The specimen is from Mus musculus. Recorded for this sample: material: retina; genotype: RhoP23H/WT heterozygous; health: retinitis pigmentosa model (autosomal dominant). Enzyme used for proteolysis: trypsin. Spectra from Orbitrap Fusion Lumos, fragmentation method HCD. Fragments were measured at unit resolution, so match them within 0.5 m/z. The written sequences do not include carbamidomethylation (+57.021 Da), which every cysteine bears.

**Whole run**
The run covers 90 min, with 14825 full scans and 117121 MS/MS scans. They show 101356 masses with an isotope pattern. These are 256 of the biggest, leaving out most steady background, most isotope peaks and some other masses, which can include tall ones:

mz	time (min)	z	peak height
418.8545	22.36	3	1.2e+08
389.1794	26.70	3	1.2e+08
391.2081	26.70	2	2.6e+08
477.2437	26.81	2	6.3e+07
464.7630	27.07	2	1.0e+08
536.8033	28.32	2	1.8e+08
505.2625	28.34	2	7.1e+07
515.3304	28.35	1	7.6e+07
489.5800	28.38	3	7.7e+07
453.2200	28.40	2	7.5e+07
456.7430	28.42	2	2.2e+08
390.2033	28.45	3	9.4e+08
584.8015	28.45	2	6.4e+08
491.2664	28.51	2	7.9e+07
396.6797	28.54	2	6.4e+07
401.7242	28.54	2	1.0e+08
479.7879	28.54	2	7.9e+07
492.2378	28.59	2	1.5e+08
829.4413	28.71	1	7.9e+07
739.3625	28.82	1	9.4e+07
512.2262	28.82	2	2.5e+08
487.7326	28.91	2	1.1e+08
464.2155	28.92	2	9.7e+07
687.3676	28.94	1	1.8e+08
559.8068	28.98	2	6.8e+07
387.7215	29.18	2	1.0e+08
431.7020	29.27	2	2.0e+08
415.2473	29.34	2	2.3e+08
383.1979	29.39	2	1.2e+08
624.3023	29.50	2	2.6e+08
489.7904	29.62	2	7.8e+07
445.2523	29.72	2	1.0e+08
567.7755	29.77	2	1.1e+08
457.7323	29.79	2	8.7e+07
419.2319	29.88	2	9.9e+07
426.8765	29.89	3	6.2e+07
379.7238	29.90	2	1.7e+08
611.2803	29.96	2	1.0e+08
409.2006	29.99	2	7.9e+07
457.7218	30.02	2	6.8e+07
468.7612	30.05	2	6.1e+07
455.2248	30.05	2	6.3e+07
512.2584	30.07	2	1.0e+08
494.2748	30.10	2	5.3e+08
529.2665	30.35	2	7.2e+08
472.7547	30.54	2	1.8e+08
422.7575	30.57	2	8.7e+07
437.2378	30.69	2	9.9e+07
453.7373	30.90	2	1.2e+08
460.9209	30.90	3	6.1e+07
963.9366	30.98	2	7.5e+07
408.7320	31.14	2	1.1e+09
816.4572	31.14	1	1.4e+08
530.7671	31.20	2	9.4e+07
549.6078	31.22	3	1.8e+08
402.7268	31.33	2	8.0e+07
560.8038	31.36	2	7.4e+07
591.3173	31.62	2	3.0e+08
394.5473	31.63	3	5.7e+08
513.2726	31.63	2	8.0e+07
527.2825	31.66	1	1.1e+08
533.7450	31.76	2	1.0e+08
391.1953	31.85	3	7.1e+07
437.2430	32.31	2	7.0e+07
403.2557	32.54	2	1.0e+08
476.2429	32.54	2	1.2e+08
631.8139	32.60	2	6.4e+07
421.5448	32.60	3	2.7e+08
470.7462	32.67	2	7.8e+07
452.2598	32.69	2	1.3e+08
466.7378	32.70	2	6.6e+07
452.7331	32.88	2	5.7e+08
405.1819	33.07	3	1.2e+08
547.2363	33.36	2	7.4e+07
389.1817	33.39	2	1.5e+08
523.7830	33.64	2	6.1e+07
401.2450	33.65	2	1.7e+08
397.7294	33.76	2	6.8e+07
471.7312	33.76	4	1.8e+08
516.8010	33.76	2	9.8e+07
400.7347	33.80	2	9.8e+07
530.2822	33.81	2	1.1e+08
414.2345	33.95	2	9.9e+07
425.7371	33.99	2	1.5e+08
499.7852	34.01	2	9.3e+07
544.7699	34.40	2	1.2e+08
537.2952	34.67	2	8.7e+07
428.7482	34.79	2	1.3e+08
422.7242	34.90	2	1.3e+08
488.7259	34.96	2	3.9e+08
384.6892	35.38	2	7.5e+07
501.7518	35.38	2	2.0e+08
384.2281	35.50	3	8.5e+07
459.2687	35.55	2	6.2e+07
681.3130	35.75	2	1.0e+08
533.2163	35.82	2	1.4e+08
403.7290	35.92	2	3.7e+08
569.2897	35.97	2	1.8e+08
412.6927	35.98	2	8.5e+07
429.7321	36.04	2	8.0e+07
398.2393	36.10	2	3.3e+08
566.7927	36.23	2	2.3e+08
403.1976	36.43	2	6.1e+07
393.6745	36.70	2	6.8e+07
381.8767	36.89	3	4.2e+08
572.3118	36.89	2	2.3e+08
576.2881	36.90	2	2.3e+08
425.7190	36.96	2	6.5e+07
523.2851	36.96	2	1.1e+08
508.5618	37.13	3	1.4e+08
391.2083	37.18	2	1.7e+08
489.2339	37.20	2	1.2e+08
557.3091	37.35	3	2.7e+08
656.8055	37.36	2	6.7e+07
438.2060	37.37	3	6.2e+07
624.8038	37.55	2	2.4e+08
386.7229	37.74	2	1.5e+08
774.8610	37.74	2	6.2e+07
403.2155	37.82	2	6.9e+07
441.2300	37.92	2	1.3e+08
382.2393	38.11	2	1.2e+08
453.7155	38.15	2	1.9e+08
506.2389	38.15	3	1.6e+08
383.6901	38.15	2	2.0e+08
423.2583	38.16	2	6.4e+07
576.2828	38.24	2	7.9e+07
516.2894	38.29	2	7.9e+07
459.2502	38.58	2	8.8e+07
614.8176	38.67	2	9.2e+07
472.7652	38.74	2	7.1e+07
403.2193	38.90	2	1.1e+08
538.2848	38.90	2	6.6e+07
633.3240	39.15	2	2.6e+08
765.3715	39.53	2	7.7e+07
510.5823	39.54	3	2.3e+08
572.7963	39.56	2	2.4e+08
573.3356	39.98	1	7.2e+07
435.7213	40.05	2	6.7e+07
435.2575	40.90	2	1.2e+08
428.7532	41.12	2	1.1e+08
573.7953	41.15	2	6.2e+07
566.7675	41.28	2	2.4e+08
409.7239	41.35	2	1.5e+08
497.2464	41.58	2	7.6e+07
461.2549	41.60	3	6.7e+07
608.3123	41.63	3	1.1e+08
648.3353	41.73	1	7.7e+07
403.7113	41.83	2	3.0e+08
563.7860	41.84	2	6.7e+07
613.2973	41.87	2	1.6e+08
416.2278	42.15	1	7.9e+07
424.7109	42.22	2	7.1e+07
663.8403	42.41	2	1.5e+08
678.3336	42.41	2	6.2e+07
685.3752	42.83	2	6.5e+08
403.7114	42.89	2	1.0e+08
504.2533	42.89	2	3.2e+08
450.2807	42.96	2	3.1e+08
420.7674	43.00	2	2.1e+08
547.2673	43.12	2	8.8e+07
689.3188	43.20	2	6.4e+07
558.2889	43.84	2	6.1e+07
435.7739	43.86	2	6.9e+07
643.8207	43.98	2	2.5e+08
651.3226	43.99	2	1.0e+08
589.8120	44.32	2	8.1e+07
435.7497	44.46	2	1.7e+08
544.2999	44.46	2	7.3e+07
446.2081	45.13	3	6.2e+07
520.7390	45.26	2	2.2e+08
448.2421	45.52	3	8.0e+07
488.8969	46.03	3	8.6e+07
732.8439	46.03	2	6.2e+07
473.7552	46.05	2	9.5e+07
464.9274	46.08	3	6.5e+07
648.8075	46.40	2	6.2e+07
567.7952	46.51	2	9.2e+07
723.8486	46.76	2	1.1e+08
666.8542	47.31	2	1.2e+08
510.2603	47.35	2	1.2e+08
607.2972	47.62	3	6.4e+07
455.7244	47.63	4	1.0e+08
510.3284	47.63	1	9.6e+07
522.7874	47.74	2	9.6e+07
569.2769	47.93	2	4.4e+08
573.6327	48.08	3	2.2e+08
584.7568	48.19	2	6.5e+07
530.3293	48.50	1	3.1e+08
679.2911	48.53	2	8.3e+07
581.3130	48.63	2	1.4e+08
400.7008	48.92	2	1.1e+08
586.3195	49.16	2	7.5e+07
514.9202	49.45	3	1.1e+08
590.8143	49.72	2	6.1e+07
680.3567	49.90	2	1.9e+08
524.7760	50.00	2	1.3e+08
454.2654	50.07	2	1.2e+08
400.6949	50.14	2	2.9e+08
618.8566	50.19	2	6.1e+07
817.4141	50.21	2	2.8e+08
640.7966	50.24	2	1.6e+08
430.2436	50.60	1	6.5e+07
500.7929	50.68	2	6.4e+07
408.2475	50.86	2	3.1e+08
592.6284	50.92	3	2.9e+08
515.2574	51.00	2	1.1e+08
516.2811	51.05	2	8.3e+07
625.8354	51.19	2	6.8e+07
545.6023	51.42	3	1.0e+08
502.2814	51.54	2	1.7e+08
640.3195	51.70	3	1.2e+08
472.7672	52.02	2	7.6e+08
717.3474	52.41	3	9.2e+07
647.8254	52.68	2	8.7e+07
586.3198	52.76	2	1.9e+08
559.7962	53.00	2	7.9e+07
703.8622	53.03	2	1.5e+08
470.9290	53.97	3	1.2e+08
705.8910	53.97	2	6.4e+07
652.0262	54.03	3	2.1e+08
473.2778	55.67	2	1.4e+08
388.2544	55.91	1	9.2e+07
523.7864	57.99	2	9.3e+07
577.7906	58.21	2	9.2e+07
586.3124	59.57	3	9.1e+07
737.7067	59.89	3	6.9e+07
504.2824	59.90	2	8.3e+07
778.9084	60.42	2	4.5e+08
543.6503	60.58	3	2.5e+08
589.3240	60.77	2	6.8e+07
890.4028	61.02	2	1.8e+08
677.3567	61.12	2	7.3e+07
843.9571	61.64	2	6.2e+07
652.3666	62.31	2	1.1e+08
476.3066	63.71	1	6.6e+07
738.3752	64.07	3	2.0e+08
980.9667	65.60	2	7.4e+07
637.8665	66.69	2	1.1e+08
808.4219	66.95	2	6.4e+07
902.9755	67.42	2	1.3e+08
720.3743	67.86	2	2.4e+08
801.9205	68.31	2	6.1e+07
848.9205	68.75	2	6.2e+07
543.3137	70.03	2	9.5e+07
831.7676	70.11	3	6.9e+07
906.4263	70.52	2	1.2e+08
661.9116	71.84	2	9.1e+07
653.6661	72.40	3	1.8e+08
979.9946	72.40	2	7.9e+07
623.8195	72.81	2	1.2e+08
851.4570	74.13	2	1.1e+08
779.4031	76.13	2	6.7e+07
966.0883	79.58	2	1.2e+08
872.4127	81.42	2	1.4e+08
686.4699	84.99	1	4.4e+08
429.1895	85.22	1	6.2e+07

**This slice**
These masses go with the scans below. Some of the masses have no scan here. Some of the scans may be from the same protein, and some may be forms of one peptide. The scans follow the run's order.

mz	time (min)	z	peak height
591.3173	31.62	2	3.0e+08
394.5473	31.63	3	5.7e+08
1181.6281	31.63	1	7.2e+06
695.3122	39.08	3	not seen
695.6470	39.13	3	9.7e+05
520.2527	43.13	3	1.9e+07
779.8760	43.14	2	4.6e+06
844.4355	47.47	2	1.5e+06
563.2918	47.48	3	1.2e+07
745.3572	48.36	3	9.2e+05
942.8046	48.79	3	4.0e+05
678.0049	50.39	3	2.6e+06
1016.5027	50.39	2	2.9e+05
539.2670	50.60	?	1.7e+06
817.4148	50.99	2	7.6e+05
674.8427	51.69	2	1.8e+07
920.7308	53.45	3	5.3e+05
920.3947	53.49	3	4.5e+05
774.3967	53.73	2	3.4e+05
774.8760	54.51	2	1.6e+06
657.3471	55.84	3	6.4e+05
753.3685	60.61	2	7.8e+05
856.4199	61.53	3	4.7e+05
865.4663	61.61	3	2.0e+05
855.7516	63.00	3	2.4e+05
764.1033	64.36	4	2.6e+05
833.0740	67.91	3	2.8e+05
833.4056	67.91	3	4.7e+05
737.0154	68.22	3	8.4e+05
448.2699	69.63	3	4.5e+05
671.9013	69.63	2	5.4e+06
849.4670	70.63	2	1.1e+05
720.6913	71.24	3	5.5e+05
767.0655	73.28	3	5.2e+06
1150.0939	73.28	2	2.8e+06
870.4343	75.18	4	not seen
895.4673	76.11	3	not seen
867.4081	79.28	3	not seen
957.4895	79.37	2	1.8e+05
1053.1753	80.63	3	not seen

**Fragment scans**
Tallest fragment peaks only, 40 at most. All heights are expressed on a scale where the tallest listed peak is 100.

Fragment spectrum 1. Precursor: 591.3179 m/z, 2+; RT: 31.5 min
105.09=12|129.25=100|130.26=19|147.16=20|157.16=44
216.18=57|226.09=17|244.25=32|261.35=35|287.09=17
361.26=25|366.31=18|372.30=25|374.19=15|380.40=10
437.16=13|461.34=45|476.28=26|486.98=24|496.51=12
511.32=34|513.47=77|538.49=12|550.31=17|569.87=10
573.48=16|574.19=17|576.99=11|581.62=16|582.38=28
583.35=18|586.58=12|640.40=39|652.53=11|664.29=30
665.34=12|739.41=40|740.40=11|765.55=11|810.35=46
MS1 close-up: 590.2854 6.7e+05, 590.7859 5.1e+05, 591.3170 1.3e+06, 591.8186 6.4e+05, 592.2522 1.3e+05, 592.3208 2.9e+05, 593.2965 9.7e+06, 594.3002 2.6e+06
Fragment matches: 147.16 -> y1, 261.35 -> y2, 374.19 -> y3, 511.32 -> y4, 640.40 -> y5, 739.41 -> y6, 810.35 -> y7, 513.47 -> y9²⁺, 157.16 -> b2, 244.25 -> b3, 372.30 -> b4, 226.09 -> b3-H2O, 129.25 -> a2, 216.18 -> a3, 582.38 -> p-H2O²⁺, 740.40 -> y6 iso1
Best match: GVSQAVEHINK (confidence 99%)
From: Alpha-enolase (Eno1, P17182)

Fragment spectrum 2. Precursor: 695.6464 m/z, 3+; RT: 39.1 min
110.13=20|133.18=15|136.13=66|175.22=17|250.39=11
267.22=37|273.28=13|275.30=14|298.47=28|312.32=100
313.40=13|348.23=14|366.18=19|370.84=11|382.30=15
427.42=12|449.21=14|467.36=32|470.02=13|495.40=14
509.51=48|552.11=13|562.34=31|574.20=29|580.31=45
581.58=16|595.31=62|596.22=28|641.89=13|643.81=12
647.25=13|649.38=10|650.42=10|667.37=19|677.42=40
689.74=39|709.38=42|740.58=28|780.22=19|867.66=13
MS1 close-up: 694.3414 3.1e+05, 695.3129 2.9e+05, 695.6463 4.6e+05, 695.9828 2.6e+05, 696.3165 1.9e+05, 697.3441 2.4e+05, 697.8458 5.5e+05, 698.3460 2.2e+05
Fragment matches: 175.22 -> y1, 312.32 -> y2, 427.42 -> y3, 595.31 -> y5, 298.47 -> y5²⁺, 709.38 -> y6, 780.22 -> y7, 867.66 -> y8, 470.02 -> y9²⁺, 267.22 -> b2, 366.18 -> b3, 467.36 -> b4, 580.31 -> b5, 740.58 -> b6, 370.84 -> b6²⁺, 509.51 -> b8²⁺, 348.23 -> b3-H2O, 562.34 -> b5-H2O, 449.21 -> b4-H2O or y12³⁺, 643.81 -> b11-H2O²⁺ or y17-H2O³⁺, 689.74 -> p-H2O³⁺, 110.13 -> H immonium, 136.13 -> Y immonium, 596.22 -> y5 iso1
Best match: HEVTICNYEASANPADHR picked at isotope +1 (confidence 85%); or something unlisted (confidence 15%)
From: PITH domain-containing protein 1 (Pithd1, Q8BWR2)

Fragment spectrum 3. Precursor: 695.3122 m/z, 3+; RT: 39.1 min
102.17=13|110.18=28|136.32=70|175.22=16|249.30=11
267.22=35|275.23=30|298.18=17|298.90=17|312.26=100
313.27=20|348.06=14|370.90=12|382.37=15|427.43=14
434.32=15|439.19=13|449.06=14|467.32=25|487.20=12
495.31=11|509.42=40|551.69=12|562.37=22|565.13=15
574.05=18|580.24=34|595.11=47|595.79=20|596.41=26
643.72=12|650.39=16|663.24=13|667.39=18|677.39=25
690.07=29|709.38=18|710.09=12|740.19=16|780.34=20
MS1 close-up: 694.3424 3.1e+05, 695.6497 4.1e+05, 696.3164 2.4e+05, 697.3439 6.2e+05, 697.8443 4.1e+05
Fragment matches: 175.22 -> y1, 312.26 -> y2, 427.43 -> y3, 595.11 -> y5, 298.18 -> y5²⁺, 709.38 -> y6, 780.34 -> y7, 434.32 -> y8²⁺, 267.22 -> b2, 467.32 -> b4, 580.24 -> b5, 370.90 -> b6²⁺, 509.42 -> b8²⁺, 574.05 -> b9²⁺, 562.37 -> b5-H2O, 110.18 -> H immonium, 136.32 -> Y immonium
Best match: HEVTICNYEASANPADHR (confidence 99%)
From: PITH domain-containing protein 1 (Pithd1, Q8BWR2)

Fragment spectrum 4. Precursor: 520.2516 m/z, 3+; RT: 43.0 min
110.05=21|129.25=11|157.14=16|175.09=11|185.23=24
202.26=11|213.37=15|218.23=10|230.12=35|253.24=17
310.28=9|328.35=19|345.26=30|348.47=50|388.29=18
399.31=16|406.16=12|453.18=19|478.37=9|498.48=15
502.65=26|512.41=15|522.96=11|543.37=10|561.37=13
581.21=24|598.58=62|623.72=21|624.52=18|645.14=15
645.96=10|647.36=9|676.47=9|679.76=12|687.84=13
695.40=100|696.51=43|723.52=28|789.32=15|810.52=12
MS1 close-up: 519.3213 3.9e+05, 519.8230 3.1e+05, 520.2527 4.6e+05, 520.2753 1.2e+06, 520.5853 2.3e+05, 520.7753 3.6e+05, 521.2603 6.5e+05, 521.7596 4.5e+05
Fragment matches: 175.09 -> y1, 399.31 -> y3, 498.48 -> y4, 522.96 -> y9²⁺, 623.72 -> y11²⁺, 687.84 -> y12²⁺, 723.52 -> y13²⁺, 185.23 -> b2, 581.21 -> b11²⁺, 110.05 -> H immonium
Best match: LAQSN[Deamidated]GWGVM[Oxidation]VSHR (confidence 95%)
From: Alpha-enolase (Eno1, P17182) (or a close relative)

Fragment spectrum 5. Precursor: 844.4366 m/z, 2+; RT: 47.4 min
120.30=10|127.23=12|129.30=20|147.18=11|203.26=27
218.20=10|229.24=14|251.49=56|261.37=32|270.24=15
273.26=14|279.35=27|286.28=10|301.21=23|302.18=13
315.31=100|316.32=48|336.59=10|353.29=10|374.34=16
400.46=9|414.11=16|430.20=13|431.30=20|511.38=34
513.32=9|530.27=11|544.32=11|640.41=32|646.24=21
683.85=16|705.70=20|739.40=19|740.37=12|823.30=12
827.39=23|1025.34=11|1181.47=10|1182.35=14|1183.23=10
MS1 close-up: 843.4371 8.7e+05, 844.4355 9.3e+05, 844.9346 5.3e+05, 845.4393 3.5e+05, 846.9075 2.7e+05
Compared with scan 1, this peptide measures about 506.24 Da heavier. Shared peaks include scan 1's y1, y2, y3, y4, y5, y6 and y9²⁺.
Fragment matches: 147.18 -> y1, 261.37 -> y2, 374.34 -> y3, 511.38 -> y4, 640.41 -> y5, 739.40 -> y6, 513.32 -> y9²⁺, 1181.47 -> y11, 279.35 -> b2, 129.30 -> y1-H2O, 646.24 -> b6-NH3, 251.49 -> a2
Best match: FMGK[Carbamyl]GVSQAVEHINK (confidence 90%)
From: Alpha-enolase (Eno1, P17182)

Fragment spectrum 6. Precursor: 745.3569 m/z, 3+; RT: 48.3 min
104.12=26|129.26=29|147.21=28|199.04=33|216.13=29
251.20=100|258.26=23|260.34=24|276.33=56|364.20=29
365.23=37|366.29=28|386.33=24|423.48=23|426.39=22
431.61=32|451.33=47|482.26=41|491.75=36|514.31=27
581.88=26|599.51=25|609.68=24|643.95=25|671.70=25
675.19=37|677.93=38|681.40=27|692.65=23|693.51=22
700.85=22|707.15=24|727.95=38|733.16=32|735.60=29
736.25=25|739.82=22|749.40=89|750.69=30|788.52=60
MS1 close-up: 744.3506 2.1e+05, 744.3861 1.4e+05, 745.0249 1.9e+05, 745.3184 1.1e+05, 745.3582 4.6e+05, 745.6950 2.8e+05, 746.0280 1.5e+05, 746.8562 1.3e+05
Fragment matches: 147.21 -> y1, 276.33 -> y2, 681.40 -> y5, 251.20 -> b2, 364.20 -> b3, 451.33 -> b4, 749.40 -> b7, 258.26 -> y2-H2O, 482.26 -> b9-H2O²⁺, 104.12 -> M immonium
Best match: LHISPSNMTNQNTNEYLEK picked at isotope +1 (confidence 75%); or something unlisted (confidence 25%)
From: Histone deacetylase 1 (Hdac1, O09106), if the peptide is right

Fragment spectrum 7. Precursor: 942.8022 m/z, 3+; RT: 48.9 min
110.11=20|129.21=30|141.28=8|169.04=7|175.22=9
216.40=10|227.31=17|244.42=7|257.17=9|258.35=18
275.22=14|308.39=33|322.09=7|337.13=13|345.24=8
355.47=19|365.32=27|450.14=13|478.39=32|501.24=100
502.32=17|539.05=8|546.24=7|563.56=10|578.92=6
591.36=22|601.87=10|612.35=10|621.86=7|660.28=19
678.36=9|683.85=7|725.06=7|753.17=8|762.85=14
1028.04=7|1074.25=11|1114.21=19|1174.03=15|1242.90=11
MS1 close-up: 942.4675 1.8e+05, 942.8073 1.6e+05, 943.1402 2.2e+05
Fragment matches: 275.22 -> y2, 501.24 -> y4, 308.39 -> b3, 365.32 -> b4, 478.39 -> b5, 591.36 -> b6, 678.36 -> b7, 1242.90 -> b12, 621.86 -> b12²⁺, 762.85 -> b15²⁺, 129.21 -> y1-H2O, 257.17 -> y2-H2O, 258.35 -> y2-NH3, 563.56 -> a6, 110.11 -> H immonium, 502.32 -> y4 iso1
Best match: LGHGLLSGEYSKPALESGDGEQVPEQK picked at isotope +1 (confidence 85%); or something unlisted (confidence 15%)
From: Ubiquitin carboxyl-terminal hydrolase 5 (Usp5, P56399)

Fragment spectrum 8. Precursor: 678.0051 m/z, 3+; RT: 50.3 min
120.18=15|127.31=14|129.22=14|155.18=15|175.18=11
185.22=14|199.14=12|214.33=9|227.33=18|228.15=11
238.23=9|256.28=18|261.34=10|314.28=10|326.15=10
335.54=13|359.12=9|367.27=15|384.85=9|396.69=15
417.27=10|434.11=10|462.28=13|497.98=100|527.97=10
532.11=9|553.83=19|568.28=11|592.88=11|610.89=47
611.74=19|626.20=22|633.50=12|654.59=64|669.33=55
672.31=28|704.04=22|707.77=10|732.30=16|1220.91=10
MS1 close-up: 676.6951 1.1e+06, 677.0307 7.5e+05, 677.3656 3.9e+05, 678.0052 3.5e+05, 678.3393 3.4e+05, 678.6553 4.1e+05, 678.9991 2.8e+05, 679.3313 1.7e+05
Fragment matches: 175.18 -> y1, 417.27 -> y3, 532.11 -> y4, 669.33 -> y5, 335.54 -> y5²⁺, 384.85 -> y6²⁺, 497.98 -> y8²⁺, 610.89 -> y10²⁺, 654.59 -> y11²⁺, 704.04 -> y12²⁺, 155.18 -> b2, 256.28 -> b3, 626.20 -> b6, 568.28 -> b11²⁺, 238.23 -> b3-H2O, 367.27 -> b4-H2O, 672.31 -> p-H2O³⁺
Best match: GPTEQLVSPEPEVHDIER (confidence 99%)
From: Protein phosphatase 1A (Ppm1a, P49443)

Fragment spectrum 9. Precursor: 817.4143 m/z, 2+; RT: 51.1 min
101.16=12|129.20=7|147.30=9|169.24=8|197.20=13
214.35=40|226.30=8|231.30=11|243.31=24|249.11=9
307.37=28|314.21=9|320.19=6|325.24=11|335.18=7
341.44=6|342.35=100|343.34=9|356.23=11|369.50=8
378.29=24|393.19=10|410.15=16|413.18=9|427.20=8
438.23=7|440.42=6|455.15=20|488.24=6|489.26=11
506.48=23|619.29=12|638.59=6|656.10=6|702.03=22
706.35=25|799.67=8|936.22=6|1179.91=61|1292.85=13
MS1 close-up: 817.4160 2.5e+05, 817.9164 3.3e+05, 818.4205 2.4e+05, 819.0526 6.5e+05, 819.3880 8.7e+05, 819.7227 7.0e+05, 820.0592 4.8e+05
Fragment matches: 147.30 -> y1, 307.37 -> y2, 378.29 -> y3, 506.48 -> y4, 619.29 -> y5, 706.35 -> y6, 1179.91 -> y11, 1292.85 -> y12, 214.35 -> b2, 342.35 -> b3, 455.15 -> b4, 799.67 -> b8, 129.20 -> y1-H2O, 488.24 -> y4-H2O, 489.26 -> y4-NH3, 702.03 -> y13-H2O²⁺, 197.20 -> b2-NH3, 325.24 -> b3-NH3, 438.23 -> b4-NH3, 314.21 -> a3
Best match: VNQIGSVTESLQACK (confidence 65%); or VNQIGSVTESIQACK (confidence 35%)
The sequence fits with Ile and with Leu.
From: Alpha-enolase (Eno1, P17182) (or a close relative)

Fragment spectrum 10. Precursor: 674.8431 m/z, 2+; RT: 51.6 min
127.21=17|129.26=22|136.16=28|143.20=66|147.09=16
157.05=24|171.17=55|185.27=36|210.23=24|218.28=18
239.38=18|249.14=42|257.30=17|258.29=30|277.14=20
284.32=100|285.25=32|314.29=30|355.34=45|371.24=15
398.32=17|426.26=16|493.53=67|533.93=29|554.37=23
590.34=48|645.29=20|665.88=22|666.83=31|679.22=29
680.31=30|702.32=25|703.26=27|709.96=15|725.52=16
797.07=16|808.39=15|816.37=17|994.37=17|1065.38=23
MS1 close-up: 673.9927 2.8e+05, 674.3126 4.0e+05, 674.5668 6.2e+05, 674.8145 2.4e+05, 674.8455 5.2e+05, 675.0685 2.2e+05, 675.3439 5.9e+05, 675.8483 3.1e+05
Fragment matches: 147.09 -> y1, 218.28 -> y2, 493.53 -> y5, 679.22 -> y7, 808.39 -> y8, 994.37 -> y10, 1065.38 -> y11, 171.17 -> b2, 284.32 -> b3, 355.34 -> b4, 426.26 -> b5, 129.26 -> y1-H2O, 143.20 -> a2, 398.32 -> a5, 665.88 -> p-H2O²⁺, 666.83 -> p-NH3²⁺
Best match: GILAADESVGSMAK (confidence 99%)
From: Fructose-bisphosphate aldolase C (Aldoc, P05063)

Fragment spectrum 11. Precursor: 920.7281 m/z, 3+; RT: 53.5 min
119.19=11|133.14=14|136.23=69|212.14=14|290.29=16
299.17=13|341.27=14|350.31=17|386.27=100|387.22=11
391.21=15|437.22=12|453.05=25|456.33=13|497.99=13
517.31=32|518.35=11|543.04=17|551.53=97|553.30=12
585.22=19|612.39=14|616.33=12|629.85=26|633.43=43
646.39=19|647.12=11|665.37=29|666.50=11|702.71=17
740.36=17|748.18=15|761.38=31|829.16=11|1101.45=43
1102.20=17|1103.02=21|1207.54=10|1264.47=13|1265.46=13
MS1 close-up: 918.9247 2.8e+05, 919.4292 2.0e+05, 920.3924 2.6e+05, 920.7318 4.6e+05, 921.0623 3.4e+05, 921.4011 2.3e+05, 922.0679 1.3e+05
Fragment matches: 386.27 -> y3, 517.31 -> y4, 646.39 -> y5, 761.38 -> y6, 1101.45 -> y9, 551.53 -> y9²⁺, 1264.47 -> y10, 350.31 -> b3, 437.22 -> b4, 665.37 -> b6, 553.30 -> b9²⁺, 748.18 -> b12²⁺, 136.23 -> Y immonium, 387.22 -> y3 iso1, 518.35 -> y4 iso1, 666.50 -> b6 iso1, 1265.46 -> y10 iso1
Best match: IVHSLDYYNTCEYPNEDEMPNR picked at isotope +1 (confidence 75%); or IVHSLDYYN[Deamidated]TCEYPNEDEMPNR (confidence 10%); or something unlisted (confidence 15%)
From: Serrate RNA effector molecule homolog (Srrt, Q99MR6)

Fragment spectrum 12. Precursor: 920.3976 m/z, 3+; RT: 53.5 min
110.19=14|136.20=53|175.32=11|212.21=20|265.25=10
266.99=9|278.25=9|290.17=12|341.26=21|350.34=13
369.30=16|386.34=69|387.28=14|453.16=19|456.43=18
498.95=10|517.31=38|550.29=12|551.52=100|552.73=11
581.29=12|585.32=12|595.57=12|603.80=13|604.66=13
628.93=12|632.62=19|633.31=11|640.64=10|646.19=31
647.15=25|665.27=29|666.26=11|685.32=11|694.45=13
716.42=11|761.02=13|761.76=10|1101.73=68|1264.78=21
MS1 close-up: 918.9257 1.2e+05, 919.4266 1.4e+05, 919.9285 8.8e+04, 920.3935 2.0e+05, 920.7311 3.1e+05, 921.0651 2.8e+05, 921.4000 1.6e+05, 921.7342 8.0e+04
Fragment matches: 175.32 -> y1, 386.34 -> y3, 517.31 -> y4, 646.19 -> y5, 1101.73 -> y9, 551.52 -> y9²⁺, 1264.78 -> y10, 350.34 -> b3, 550.29 -> b5, 665.27 -> b6, 603.80 -> b10²⁺, 369.30 -> y3-NH3, 110.19 -> H immonium, 136.20 -> Y immonium, 387.28 -> y3 iso1, 666.26 -> b6 iso1
Best match: IVHSLDYYNTCEYPNEDEMPNR (confidence 99%)
From: Serrate RNA effector molecule homolog (Srrt, Q99MR6)

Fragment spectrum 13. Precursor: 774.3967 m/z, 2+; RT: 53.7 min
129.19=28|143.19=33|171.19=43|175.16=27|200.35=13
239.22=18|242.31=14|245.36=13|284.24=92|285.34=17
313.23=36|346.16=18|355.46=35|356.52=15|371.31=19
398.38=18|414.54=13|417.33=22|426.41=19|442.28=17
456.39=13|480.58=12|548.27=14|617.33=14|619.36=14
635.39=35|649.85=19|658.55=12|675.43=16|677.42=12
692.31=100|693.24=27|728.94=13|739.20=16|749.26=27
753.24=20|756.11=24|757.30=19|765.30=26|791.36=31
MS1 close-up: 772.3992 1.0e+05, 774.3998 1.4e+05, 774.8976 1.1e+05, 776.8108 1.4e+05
Against scan 10, the neutral mass is about 199.11 Da heavier. Shared peaks include scan 10's b2, b3, b4 and b5. Moved by the same mass: scan 10's y1 to 346.16 (y2 here), y2 to 417.33 (y3 here), y5 to 692.31 (y6 here).
Fragment matches: 175.16 -> y1, 346.16 -> y2, 417.33 -> y3, 548.27 -> y4, 635.39 -> y5, 692.31 -> y6, 791.36 -> y7, 171.19 -> b2, 284.24 -> b3, 355.46 -> b4, 426.41 -> b5, 617.33 -> y5-H2O, 675.43 -> y6-NH3, 143.19 -> a2, 398.38 -> a5, 765.30 -> p-H2O²⁺, 693.24 -> y6 iso1
Best match: GILAADESVGSMAK[Carbamyl]R (confidence 90%)
From: Fructose-bisphosphate aldolase C (Aldoc, P05063)

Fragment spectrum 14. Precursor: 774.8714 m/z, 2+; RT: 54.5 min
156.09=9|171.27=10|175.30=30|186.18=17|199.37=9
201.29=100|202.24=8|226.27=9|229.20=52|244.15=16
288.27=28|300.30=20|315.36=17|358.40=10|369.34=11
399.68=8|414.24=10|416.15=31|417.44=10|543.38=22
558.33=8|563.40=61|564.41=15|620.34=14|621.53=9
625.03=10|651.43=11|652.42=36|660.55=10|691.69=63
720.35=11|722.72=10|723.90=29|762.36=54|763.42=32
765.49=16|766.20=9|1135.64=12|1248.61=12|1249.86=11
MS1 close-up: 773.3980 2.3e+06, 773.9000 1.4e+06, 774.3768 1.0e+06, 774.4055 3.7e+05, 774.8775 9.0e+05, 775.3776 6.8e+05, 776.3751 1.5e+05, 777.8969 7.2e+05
Fragment matches: 175.30 -> y1, 288.27 -> y2, 416.15 -> y3, 563.40 -> y4, 691.69 -> y5, 762.36 -> y6, 1135.64 -> y9, 229.20 -> b2, 300.30 -> b3, 414.24 -> b4, 543.38 -> b5, 201.29 -> a2, 766.20 -> p-H2O²⁺, 564.41 -> y4 iso1, 763.42 -> y6 iso1
Best match: DIANEN[Deamidated]EAQFQIR (confidence 70%); or DIANENEAQFQIR picked at isotope +1 (confidence 15%); or DIANENEAQ[Deamidated]FQIR (confidence 10%)
From: AP-1 complex subunit beta-1 (Ap1b1, O35643)

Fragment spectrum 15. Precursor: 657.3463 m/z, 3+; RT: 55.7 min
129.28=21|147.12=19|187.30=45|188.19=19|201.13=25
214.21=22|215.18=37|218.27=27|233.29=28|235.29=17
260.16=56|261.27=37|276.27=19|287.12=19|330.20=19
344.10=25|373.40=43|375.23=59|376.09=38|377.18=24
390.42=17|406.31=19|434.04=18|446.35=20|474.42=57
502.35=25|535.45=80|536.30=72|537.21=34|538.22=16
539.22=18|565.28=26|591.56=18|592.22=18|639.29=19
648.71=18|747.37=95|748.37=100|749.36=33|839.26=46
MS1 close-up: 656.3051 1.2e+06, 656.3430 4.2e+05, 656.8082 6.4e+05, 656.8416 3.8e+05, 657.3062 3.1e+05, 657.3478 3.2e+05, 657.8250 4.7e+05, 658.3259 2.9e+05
Fragment matches: 147.12 -> y1, 260.16 -> y2, 375.23 -> y3, 373.40 -> y6²⁺, 535.45 -> y9²⁺, 648.71 -> y11²⁺
Best match: MEIATEEPLNPIKQ[Deamidated]DIK (confidence 15%); or MEIATEEPLN[Deamidated]PIKQDIK (confidence 10%); or MEIATEEPLNPIKQDIK picked at isotope +1 (confidence 10%); or something unlisted (confidence 65%)
From: Inorganic pyrophosphatase 2, mitochondrial (Ppa2, Q91VM9), if the peptide is right

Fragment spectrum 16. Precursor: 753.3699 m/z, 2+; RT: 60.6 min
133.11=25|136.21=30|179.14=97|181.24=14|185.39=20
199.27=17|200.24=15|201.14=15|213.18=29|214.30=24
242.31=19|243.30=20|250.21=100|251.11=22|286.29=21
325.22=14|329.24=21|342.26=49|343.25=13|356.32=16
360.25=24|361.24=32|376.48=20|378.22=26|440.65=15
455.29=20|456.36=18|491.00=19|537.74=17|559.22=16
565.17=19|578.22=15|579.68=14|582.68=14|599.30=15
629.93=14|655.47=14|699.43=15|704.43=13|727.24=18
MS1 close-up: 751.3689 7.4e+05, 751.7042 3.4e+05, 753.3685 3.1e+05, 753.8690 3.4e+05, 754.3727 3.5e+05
Fragment matches: 179.14 -> y1, 250.21 -> y2, 378.22 -> y3, 578.22 -> y5, 342.26 -> b3, 455.29 -> b4, 599.30 -> b6, 360.25 -> y3-H2O, 325.22 -> b3-NH3
Best match: VNQIGSVTESLQAC (confidence 50%); or VNQIGSVTESIQAC (confidence 50%)
The sequence fits with Ile and with Leu.
From: Alpha-enolase (Eno1, P17182) (or a close relative)

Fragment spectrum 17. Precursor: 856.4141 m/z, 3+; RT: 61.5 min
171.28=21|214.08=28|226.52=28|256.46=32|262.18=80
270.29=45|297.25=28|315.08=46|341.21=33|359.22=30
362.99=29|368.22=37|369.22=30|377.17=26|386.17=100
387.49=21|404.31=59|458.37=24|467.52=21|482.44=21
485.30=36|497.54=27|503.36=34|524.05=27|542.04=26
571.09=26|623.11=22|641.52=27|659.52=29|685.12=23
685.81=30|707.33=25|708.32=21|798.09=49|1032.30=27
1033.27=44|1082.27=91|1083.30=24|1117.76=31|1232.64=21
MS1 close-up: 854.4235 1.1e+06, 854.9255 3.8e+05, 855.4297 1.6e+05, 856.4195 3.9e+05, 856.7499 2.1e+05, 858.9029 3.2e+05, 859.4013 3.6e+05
Fragment matches: 262.18 -> y2, 377.17 -> y3, 1232.64 -> y10, 798.09 -> y13²⁺, 1082.27 -> y19²⁺, 1117.76 -> y20²⁺, 404.31 -> b5, 503.36 -> b6, 659.52 -> b8, 214.08 -> b3-H2O, 386.17 -> b5-H2O, 641.52 -> b8-H2O
Best match: SGSTAVGVLISPQHTYFINCGDSR picked at isotope +1 (confidence 40%); or SGSTAVGVLISPQ[Deamidated]HTYFINCGDSR (confidence 40%); or something unlisted (confidence 20%)
From: Protein phosphatase 1A (Ppm1a, P49443), if the peptide is right

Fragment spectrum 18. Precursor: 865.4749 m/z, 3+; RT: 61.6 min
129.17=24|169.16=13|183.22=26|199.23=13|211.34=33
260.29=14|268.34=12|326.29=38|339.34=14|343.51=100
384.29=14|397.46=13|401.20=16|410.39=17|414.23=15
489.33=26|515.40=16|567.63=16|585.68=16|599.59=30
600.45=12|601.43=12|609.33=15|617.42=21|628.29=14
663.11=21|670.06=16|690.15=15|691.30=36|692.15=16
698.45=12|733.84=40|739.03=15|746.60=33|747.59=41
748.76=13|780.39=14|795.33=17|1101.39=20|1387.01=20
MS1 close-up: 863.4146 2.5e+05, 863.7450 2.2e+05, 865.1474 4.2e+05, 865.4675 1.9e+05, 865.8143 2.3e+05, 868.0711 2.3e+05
Fragment matches: 260.29 -> y2, 489.33 -> y4, 617.42 -> y5, 746.60 -> y6, 169.16 -> b2, 410.39 -> b4, 384.29 -> b7²⁺, 691.30 -> b13²⁺, 747.59 -> b14²⁺, 129.17 -> y1-H2O, 567.63 -> b11-H2O²⁺
Best match: APLKPYPVPTSDNILIQ[Deamidated]EQTQLK (confidence 55%); or APLKPYPVPTSDN[Deamidated]ILIQEQTQLK (confidence 25%); or something unlisted (confidence 20%)
The doubt is over which residue is modified.
From: Isoleucine--tRNA ligase, cytoplasmic (Iars1, Q8BU30), if the peptide is right

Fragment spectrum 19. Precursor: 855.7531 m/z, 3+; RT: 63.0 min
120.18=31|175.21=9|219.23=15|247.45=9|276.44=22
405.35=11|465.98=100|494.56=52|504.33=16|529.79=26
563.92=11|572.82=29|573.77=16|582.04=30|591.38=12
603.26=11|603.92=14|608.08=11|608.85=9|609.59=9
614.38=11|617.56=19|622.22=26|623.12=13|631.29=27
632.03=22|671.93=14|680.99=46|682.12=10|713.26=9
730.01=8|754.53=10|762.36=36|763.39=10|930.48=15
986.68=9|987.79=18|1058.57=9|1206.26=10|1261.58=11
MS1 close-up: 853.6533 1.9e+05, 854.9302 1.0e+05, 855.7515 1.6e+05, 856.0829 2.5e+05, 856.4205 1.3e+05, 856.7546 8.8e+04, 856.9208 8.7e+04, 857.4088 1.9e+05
Fragment matches: 175.21 -> y1, 276.44 -> y2, 591.38 -> y5, 762.36 -> y7, 930.48 -> y9, 465.98 -> y9²⁺, 494.56 -> y10²⁺, 1058.57 -> y11, 603.26 -> y12²⁺, 582.04 -> b10²⁺, 1261.58 -> b11, 631.29 -> b11²⁺, 680.99 -> b12²⁺, 754.53 -> b13²⁺, 671.93 -> b12-H2O²⁺, 405.35 -> y3 or b3, 504.33 -> y4 or b4, 987.79 -> y10 or b19²⁺, 120.18 -> F immonium, 763.39 -> y7 iso1
Best match: QYLVFHDGDSVVFAGPAGNSVETR (confidence 99%)
From: Acylamino-acid-releasing enzyme (Apeh, Q8R146)

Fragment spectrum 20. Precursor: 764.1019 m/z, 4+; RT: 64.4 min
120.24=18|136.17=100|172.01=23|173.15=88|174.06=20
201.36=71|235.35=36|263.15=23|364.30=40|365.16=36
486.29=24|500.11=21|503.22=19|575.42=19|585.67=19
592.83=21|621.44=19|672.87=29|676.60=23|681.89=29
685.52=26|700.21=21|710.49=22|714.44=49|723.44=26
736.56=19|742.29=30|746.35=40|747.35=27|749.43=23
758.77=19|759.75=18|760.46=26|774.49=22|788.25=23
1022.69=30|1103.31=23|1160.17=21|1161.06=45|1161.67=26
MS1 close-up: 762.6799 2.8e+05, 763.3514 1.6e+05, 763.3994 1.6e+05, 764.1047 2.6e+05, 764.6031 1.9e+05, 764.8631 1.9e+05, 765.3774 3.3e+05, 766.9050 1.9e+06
Fragment matches: 749.43 -> y7, 1103.31 -> y20²⁺, 774.49 -> y21³⁺, 201.36 -> b2, 364.30 -> b3, 173.15 -> a2, 120.24 -> F immonium, 136.17 -> Y immonium
Best match: SIYVGNVDYGATAEELEAHFHGCGSVNR picked at isotope +1 (confidence 75%); or SIYVGN[Deamidated]VDYGATAEELEAHFHGCGSVNR (confidence 5%); or something unlisted (confidence 20%)
A deamidated peptide is hard to tell from a heavier isotope of the unmodified one.
From: Polyadenylate-binding protein 2 (Pabpn1, Q8CCS6), if the peptide is right

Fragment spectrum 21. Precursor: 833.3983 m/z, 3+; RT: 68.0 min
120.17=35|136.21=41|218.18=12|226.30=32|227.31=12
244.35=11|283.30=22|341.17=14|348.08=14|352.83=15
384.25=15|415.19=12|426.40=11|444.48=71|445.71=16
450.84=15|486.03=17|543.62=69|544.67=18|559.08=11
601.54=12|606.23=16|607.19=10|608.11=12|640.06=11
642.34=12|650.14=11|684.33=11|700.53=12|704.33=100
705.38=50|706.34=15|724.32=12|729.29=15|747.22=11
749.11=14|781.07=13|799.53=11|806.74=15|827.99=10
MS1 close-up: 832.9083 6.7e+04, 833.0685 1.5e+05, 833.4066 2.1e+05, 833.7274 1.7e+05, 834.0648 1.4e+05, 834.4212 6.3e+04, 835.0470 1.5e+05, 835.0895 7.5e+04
Fragment matches: 218.18 -> y2, 444.48 -> y4, 704.33 -> y6, 352.83 -> y6²⁺, 601.54 -> y11²⁺, 700.53 -> b6, 450.84 -> b8²⁺, 606.23 -> b10²⁺, 426.40 -> y4-H2O, 283.30 -> a3, 120.17 -> F immonium, 136.21 -> Y immonium, 705.38 -> y6 iso1
Best match: RGPFELEAFYSDPQ[Deamidated]GVPYPEAK (confidence 55%); or RGPFELEAFYSDPQGVPYPEAK picked at isotope +1 (confidence 15%); or R[Deamidated]GPFELEAFYSDPQGVPYPEAK (confidence 10%); or something unlisted (confidence 20%)
From: Heat shock protein 105 kDa (Hsph1, Q61699), if the peptide is right

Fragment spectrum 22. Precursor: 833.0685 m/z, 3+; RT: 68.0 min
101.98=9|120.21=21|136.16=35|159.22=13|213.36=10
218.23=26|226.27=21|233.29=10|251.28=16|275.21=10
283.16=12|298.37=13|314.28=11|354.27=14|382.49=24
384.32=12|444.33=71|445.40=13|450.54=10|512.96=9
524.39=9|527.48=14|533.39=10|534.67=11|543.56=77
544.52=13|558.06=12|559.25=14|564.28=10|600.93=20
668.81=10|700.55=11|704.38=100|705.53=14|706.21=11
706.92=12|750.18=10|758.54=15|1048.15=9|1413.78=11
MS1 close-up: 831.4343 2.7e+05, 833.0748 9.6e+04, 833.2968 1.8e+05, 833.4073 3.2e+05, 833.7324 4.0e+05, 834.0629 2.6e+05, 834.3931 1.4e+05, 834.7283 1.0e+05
Fragment matches: 218.23 -> y2, 444.33 -> y4, 704.38 -> y6, 543.56 -> y10²⁺, 600.93 -> y11²⁺, 700.55 -> b6, 524.39 -> b9²⁺, 706.92 -> b12²⁺, 283.16 -> a3, 120.21 -> F immonium, 136.16 -> Y immonium, 445.40 -> y4 iso1, 705.53 -> y6 iso1
Best match: RGPFELEAFYSDPQGVPYPEAK (confidence 90%)
From: Heat shock protein 105 kDa (Hsph1, Q61699)

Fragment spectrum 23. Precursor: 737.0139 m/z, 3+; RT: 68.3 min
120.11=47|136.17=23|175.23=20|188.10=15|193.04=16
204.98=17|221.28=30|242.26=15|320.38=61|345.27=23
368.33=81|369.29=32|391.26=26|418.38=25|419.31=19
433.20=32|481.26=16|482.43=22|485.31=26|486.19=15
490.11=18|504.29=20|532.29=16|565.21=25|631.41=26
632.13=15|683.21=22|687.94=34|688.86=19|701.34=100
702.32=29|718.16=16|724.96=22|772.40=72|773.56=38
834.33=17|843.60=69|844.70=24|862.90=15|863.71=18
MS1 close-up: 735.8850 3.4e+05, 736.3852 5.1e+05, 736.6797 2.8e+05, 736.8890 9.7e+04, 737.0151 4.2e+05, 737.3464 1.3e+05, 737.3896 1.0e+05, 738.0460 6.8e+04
Fragment matches: 175.23 -> y1, 485.31 -> y3, 701.34 -> y5, 772.40 -> y6, 843.60 -> y7, 631.41 -> y11²⁺, 687.94 -> y12²⁺, 368.33 -> b7²⁺, 834.33 -> b8, 120.11 -> F immonium, 136.17 -> Y immonium, 702.32 -> y5 iso1, 773.56 -> y6 iso1, 844.70 -> y7 iso1
Best match: AGYTDQVVIGM[Oxidation]DVAASEFYR picked at isotope +1 (confidence 90%)
From: Alpha-enolase (Eno1, P17182)

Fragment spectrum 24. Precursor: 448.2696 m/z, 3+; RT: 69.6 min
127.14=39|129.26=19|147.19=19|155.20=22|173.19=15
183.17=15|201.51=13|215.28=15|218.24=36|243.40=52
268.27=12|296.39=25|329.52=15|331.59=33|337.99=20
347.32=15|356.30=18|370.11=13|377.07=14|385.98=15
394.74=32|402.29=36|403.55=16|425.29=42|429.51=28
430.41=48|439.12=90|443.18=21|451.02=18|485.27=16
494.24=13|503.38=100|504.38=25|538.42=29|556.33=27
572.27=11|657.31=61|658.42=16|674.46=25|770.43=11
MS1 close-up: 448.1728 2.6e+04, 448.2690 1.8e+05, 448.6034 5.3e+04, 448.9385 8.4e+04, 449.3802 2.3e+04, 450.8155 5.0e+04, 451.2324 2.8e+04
Fragment matches: 147.19 -> y1, 218.24 -> y2, 402.29 -> y4, 503.38 -> y5, 674.46 -> y6, 337.99 -> y6²⁺, 394.74 -> y7²⁺, 451.02 -> y8²⁺, 443.18 -> b4, 556.33 -> b5, 183.17 -> b2-H2O, 425.29 -> b4-H2O, 538.42 -> b5-H2O, 173.19 -> a2, 504.38 -> y5 iso1
Best match: EALELLK[Carbamyl]TAIAK (confidence 90%)
From: Alpha-enolase (Eno1, P17182)

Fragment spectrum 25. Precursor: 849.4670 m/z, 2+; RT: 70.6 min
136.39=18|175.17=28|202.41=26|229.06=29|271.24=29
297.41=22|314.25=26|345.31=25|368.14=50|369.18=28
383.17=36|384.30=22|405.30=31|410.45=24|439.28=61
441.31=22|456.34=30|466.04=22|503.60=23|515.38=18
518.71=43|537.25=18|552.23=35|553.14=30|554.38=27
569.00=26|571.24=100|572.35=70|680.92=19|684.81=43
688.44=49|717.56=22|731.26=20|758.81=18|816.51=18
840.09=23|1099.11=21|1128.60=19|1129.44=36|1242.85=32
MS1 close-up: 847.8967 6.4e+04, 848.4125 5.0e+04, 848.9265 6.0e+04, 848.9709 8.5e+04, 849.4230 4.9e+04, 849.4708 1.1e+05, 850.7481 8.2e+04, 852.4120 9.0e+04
Fragment matches: 175.17 -> y1, 405.30 -> y3, 688.44 -> y6, 816.51 -> y7, 1242.85 -> y11, 314.25 -> b3, 456.34 -> b5, 368.14 -> b4-NH3, 439.28 -> b5-NH3
Best match: QGQAALAQ[Deamidated]LQAVLTER (confidence 60%); or QGQAALAQLQAVLTER picked at isotope +1 (confidence 20%); or QGQAALAQLQ[Deamidated]AVLTER (confidence 10%)
From: Tubulin-specific chaperone C (Tbcc, Q8VCN9)

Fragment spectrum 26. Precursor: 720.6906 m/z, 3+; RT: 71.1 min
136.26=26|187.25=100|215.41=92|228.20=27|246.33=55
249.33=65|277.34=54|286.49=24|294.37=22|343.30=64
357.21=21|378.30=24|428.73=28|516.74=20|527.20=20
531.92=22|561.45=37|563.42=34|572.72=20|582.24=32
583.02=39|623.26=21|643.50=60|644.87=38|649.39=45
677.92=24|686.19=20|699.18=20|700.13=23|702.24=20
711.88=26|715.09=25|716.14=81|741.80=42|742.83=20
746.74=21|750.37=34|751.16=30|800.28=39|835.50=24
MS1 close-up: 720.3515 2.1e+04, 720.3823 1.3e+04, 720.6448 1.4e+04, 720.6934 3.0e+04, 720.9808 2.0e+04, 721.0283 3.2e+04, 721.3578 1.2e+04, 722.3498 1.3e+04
Fragment matches: 246.33 -> y2, 572.72 -> y9²⁺, 750.37 -> y12²⁺, 800.28 -> y13²⁺, 835.50 -> y14²⁺, 649.39 -> y16³⁺, 343.30 -> b3, 561.45 -> b5, 228.20 -> y2-H2O, 187.25 -> a2
Best match: DVQFAVQQVLQEEHFDAR picked at isotope +1 (confidence 90%)
From: Acylamino-acid-releasing enzyme (Apeh, Q8R146)

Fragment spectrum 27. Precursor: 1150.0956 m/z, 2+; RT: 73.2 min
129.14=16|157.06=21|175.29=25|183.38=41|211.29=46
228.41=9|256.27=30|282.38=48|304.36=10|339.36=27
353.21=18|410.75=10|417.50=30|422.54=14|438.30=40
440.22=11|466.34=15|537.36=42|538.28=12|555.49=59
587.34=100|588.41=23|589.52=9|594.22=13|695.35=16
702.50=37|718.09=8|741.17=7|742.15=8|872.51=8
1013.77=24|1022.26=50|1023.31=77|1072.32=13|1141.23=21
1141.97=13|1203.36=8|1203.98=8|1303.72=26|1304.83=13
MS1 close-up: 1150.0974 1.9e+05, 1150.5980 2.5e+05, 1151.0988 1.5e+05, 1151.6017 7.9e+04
Fragment matches: 175.29 -> y1, 304.36 -> y2, 417.50 -> y3, 587.34 -> y5, 702.50 -> y6, 872.51 -> y8, 1303.72 -> y12, 1072.32 -> y21²⁺, 157.06 -> b2, 256.27 -> b3, 353.21 -> b4, 466.34 -> b5, 537.36 -> b6, 594.22 -> b7, 695.35 -> b8, 1013.77 -> y20-H2O²⁺, 129.14 -> a2, 228.41 -> a3, 438.30 -> a5, 1141.23 -> p-H2O²⁺, 1141.97 -> p-NH3²⁺, 538.28 -> b6 iso1, 588.41 -> y5 iso1, 1304.83 -> y12 iso1
Best match: GVVPLAGTDGETTTQGLDGLLER (confidence 99%)
From: Fructose-bisphosphate aldolase C (Aldoc, P05063)

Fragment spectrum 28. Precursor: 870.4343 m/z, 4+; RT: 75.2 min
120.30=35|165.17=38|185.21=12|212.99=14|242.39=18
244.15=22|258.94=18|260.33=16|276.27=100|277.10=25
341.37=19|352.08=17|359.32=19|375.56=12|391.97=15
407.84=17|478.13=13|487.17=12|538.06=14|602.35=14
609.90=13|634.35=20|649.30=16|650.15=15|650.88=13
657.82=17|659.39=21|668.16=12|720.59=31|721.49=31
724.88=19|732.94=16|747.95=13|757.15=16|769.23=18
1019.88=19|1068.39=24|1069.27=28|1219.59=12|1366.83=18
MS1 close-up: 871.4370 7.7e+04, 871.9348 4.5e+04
Fragment matches: 649.30 -> y5, 720.59 -> y6, 1019.88 -> y9, 1366.83 -> y25²⁺, 276.27 -> b2, 634.35 -> b5, 120.30 -> F immonium
Best match: FQMQVLPQ[Deamidated]CGHAVHEDAPDKVAEAVATFLIR (confidence 50%); or FQMQVLPQCGHAVHEDAPDKVAEAVATFLIR picked at isotope +1 (confidence 20%); or FQMQ[Deamidated]VLPQCGHAVHEDAPDKVAEAVATFLIR (confidence 5%); or something unlisted (confidence 25%)
From: Protein phosphatase methylesterase 1 (Ppme1, Q8BVQ5), if the peptide is right

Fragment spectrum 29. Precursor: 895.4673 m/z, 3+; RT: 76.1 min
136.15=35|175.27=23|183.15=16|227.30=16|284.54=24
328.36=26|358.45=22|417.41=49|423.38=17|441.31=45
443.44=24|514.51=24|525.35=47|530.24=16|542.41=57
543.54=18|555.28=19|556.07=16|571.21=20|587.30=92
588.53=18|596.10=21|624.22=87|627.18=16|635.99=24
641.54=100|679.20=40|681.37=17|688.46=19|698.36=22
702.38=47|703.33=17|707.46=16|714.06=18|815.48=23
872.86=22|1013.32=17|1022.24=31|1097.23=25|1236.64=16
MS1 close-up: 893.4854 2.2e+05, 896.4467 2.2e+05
Fragment matches: 175.27 -> y1, 417.41 -> y3, 530.24 -> y4, 587.30 -> y5, 702.38 -> y6, 815.48 -> y7, 443.44 -> b4, 542.41 -> b5, 641.54 -> b6, 627.18 -> b13²⁺, 525.35 -> b5-NH3, 358.45 -> a3, 514.51 -> a5, 872.86 -> y8 or y17-H2O²⁺, 543.54 -> b5 iso1, 703.33 -> y6 iso1
Best match: VDK[Carbamyl]GVVPLAGTDGETTTQGLDGLLER (confidence 40%); or something unlisted (confidence 60%)
From: Fructose-bisphosphate aldolase C (Aldoc, P05063), if the peptide is right

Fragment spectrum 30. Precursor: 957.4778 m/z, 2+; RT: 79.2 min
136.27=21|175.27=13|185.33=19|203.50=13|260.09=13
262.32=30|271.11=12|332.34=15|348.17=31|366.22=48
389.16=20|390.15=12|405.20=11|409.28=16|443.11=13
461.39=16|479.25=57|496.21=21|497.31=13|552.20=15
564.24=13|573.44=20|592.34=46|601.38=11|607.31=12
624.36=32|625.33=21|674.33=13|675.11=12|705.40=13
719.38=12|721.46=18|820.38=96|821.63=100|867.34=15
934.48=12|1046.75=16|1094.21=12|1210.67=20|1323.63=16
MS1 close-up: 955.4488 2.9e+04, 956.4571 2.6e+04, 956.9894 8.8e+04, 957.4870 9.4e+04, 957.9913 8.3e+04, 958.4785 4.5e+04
Fragment matches: 175.27 -> y1, 409.28 -> y3, 496.21 -> y4, 624.36 -> y6, 820.38 -> y8, 1046.75 -> y10, 185.33 -> b2, 332.34 -> b3, 461.39 -> b4, 479.25 -> y4-NH3, 607.31 -> y6-NH3, 705.40 -> y7-H2O, 443.11 -> b4-H2O, 573.44 -> b5-NH3, 719.38 -> b6-H2O
Best match: LAM[Oxidation]Q[Deamidated]EFMILPVGASSFR (confidence 75%); or LAMQ[Deamidated]EFM[Oxidation]ILPVGASSFR (confidence 10%); or LAM[Oxidation]QEFMILPVGASSFR picked at isotope +1 (confidence 5%)
From: Alpha-enolase (Eno1, P17182)

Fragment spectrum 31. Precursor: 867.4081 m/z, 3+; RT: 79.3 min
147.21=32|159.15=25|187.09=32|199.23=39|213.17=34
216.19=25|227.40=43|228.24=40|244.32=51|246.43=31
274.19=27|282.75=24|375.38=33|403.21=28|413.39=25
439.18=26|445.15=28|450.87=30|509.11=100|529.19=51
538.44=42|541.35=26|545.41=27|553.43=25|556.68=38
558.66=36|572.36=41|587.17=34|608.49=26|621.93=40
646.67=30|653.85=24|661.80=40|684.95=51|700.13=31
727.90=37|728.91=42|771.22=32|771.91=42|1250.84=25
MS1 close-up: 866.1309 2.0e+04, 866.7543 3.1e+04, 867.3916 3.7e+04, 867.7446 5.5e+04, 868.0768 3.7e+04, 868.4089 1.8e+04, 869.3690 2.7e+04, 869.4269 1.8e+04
Fragment matches: 147.21 -> y1, 246.43 -> y2, 159.15 -> y3²⁺, 403.21 -> y7²⁺, 509.11 -> y9²⁺, 621.93 -> y11²⁺, 727.90 -> y13²⁺, 771.22 -> y14²⁺, 572.36 -> b5, 413.39 -> y4-NH3, 445.15 -> a4
Best match: NLMNVLMNESPDPEPDCDVLAVK (confidence 99%)
From: Trafficking protein particle complex subunit 11 (Trappc11, B2RXC1)

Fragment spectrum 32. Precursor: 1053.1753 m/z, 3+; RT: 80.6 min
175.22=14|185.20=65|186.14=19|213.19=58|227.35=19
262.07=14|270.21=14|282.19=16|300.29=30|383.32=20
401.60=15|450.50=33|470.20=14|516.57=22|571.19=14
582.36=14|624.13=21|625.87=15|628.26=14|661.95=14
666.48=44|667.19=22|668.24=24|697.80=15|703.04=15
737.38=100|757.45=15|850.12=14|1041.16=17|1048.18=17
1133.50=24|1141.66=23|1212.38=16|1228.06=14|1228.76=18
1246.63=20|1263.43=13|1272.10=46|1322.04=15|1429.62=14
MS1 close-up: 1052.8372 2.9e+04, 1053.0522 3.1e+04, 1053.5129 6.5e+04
Fragment matches: 175.22 -> y1, 450.50 -> y3, 666.48 -> y5, 737.38 -> y6, 1141.66 -> y9, 1228.06 -> y22²⁺, 1322.04 -> y24²⁺, 1429.62 -> y26²⁺, 213.19 -> b2, 300.29 -> b3, 1246.63 -> b24²⁺, 282.19 -> b3-H2O, 383.32 -> b4-H2O, 185.20 -> a2
Best match: VLSTNTSDN[Deamidated]IGGAHFTDTLAQYLASEFQR (confidence 55%); or VLSTN[Deamidated]TSDNIGGAHFTDTLAQYLASEFQR (confidence 15%); or something unlisted (confidence 30%)
The doubt is over which residue is modified.
From: Heat shock 70 kDa protein 14 (Hspa14, Q99M31), if the peptide is right

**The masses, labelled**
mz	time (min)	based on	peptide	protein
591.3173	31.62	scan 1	GVSQAVEHINK	Eno1
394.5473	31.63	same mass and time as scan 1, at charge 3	GVSQAVEHINK	Eno1
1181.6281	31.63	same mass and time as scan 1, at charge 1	GVSQAVEHINK	Eno1
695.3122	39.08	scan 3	HEVTICNYEASANPADHR	Pithd1
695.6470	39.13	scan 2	HEVTICNYEASANPADHR picked at isotope +1	Pithd1
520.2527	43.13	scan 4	LAQSN[Deamidated]GWGVM[Oxidation]VSHR	Eno1 (or a close relative)
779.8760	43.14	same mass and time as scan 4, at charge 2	LAQSN[Deamidated]GWGVM[Oxidation]VSHR	Eno1 (or a close relative)
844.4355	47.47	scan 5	FMGK[Carbamyl]GVSQAVEHINK	Eno1
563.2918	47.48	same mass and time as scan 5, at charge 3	FMGK[Carbamyl]GVSQAVEHINK	Eno1
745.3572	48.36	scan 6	LHISPSNMTNQNTNEYLEK picked at isotope +1 (uncertain)	Hdac1, if the peptide is right
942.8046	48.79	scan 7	LGHGLLSGEYSKPALESGDGEQVPEQK picked at isotope +1	Usp5
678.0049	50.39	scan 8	GPTEQLVSPEPEVHDIER	Ppm1a
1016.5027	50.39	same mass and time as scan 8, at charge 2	GPTEQLVSPEPEVHDIER	Ppm1a
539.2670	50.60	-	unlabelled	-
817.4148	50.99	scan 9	VNQIGSVTESLQACK (I or L uncertain)	Eno1 (or a close relative)
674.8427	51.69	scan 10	GILAADESVGSMAK	Aldoc
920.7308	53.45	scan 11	IVHSLDYYNTCEYPNEDEMPNR picked at isotope +1 (modification uncertain)	Srrt
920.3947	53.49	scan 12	IVHSLDYYNTCEYPNEDEMPNR	Srrt
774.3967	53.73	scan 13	GILAADESVGSMAK[Carbamyl]R	Aldoc
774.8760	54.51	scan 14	DIANEN[Deamidated]EAQFQIR (modification uncertain)	Ap1b1
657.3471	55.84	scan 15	MEIATEEPLNPIKQ[Deamidated]DIK (only a guess)	Ppa2, if the peptide is right
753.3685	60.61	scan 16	VNQIGSVTESLQAC (I or L uncertain)	Eno1 (or a close relative)
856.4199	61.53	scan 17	SGSTAVGVLISPQHTYFINCGDSR picked at isotope +1 (only a guess)	Ppm1a, if the peptide is right
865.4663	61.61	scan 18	APLKPYPVPTSDNILIQ[Deamidated]EQTQLK (uncertain)	Iars1, if the peptide is right
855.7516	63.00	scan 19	QYLVFHDGDSVVFAGPAGNSVETR	Apeh
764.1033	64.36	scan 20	SIYVGNVDYGATAEELEAHFHGCGSVNR picked at isotope +1 (uncertain)	Pabpn1, if the peptide is right
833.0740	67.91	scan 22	RGPFELEAFYSDPQGVPYPEAK	Hsph1
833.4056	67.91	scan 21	RGPFELEAFYSDPQ[Deamidated]GVPYPEAK (uncertain)	Hsph1, if the peptide is right
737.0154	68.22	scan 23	AGYTDQVVIGM[Oxidation]DVAASEFYR picked at isotope +1	Eno1
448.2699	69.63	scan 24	EALELLK[Carbamyl]TAIAK	Eno1
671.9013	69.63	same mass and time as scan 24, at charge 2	EALELLK[Carbamyl]TAIAK	Eno1
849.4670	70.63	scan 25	QGQAALAQ[Deamidated]LQAVLTER (modification uncertain)	Tbcc
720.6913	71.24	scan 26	DVQFAVQQVLQEEHFDAR picked at isotope +1	Apeh
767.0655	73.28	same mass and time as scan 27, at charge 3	GVVPLAGTDGETTTQGLDGLLER	Aldoc
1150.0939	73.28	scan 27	GVVPLAGTDGETTTQGLDGLLER	Aldoc
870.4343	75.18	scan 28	FQMQVLPQ[Deamidated]CGHAVHEDAPDKVAEAVATFLIR (only a guess)	Ppme1, if the peptide is right
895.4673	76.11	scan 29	VDK[Carbamyl]GVVPLAGTDGETTTQGLDGLLER (only a guess)	Aldoc, if the peptide is right
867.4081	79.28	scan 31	NLMNVLMNESPDPEPDCDVLAVK	Trappc11
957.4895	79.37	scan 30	LAM[Oxidation]Q[Deamidated]EFMILPVGASSFR (modification uncertain)	Eno1
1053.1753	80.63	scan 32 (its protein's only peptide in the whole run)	VLSTNTSDN[Deamidated]IGGAHFTDTLAQYLASEFQR (uncertain)	Hspa14, if the peptide is right (rests on one peptide)

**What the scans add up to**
- Scans 1, 4, 5, 9, 16, 23, 24 and 30: 8 peptides of Alpha-enolase (Eno1, P17182). These scans cover residues 57-71, 163-179, 222-253 and 344-372 of its 434 residues. 3 of the peptides could also come from a close relative.
- Scans 10, 13 and 27: 3 peptides of Fructose-bisphosphate aldolase C (Aldoc, P05063). These scans cover residues 29-43 and 112-134 of its 363 residues. Scan 29 may belong here too.
- Scans 19 and 26: 2 peptides of Acylamino-acid-releasing enzyme (Apeh, Q8R146). These scans cover residues 66-89 and 562-579 of its 732 residues.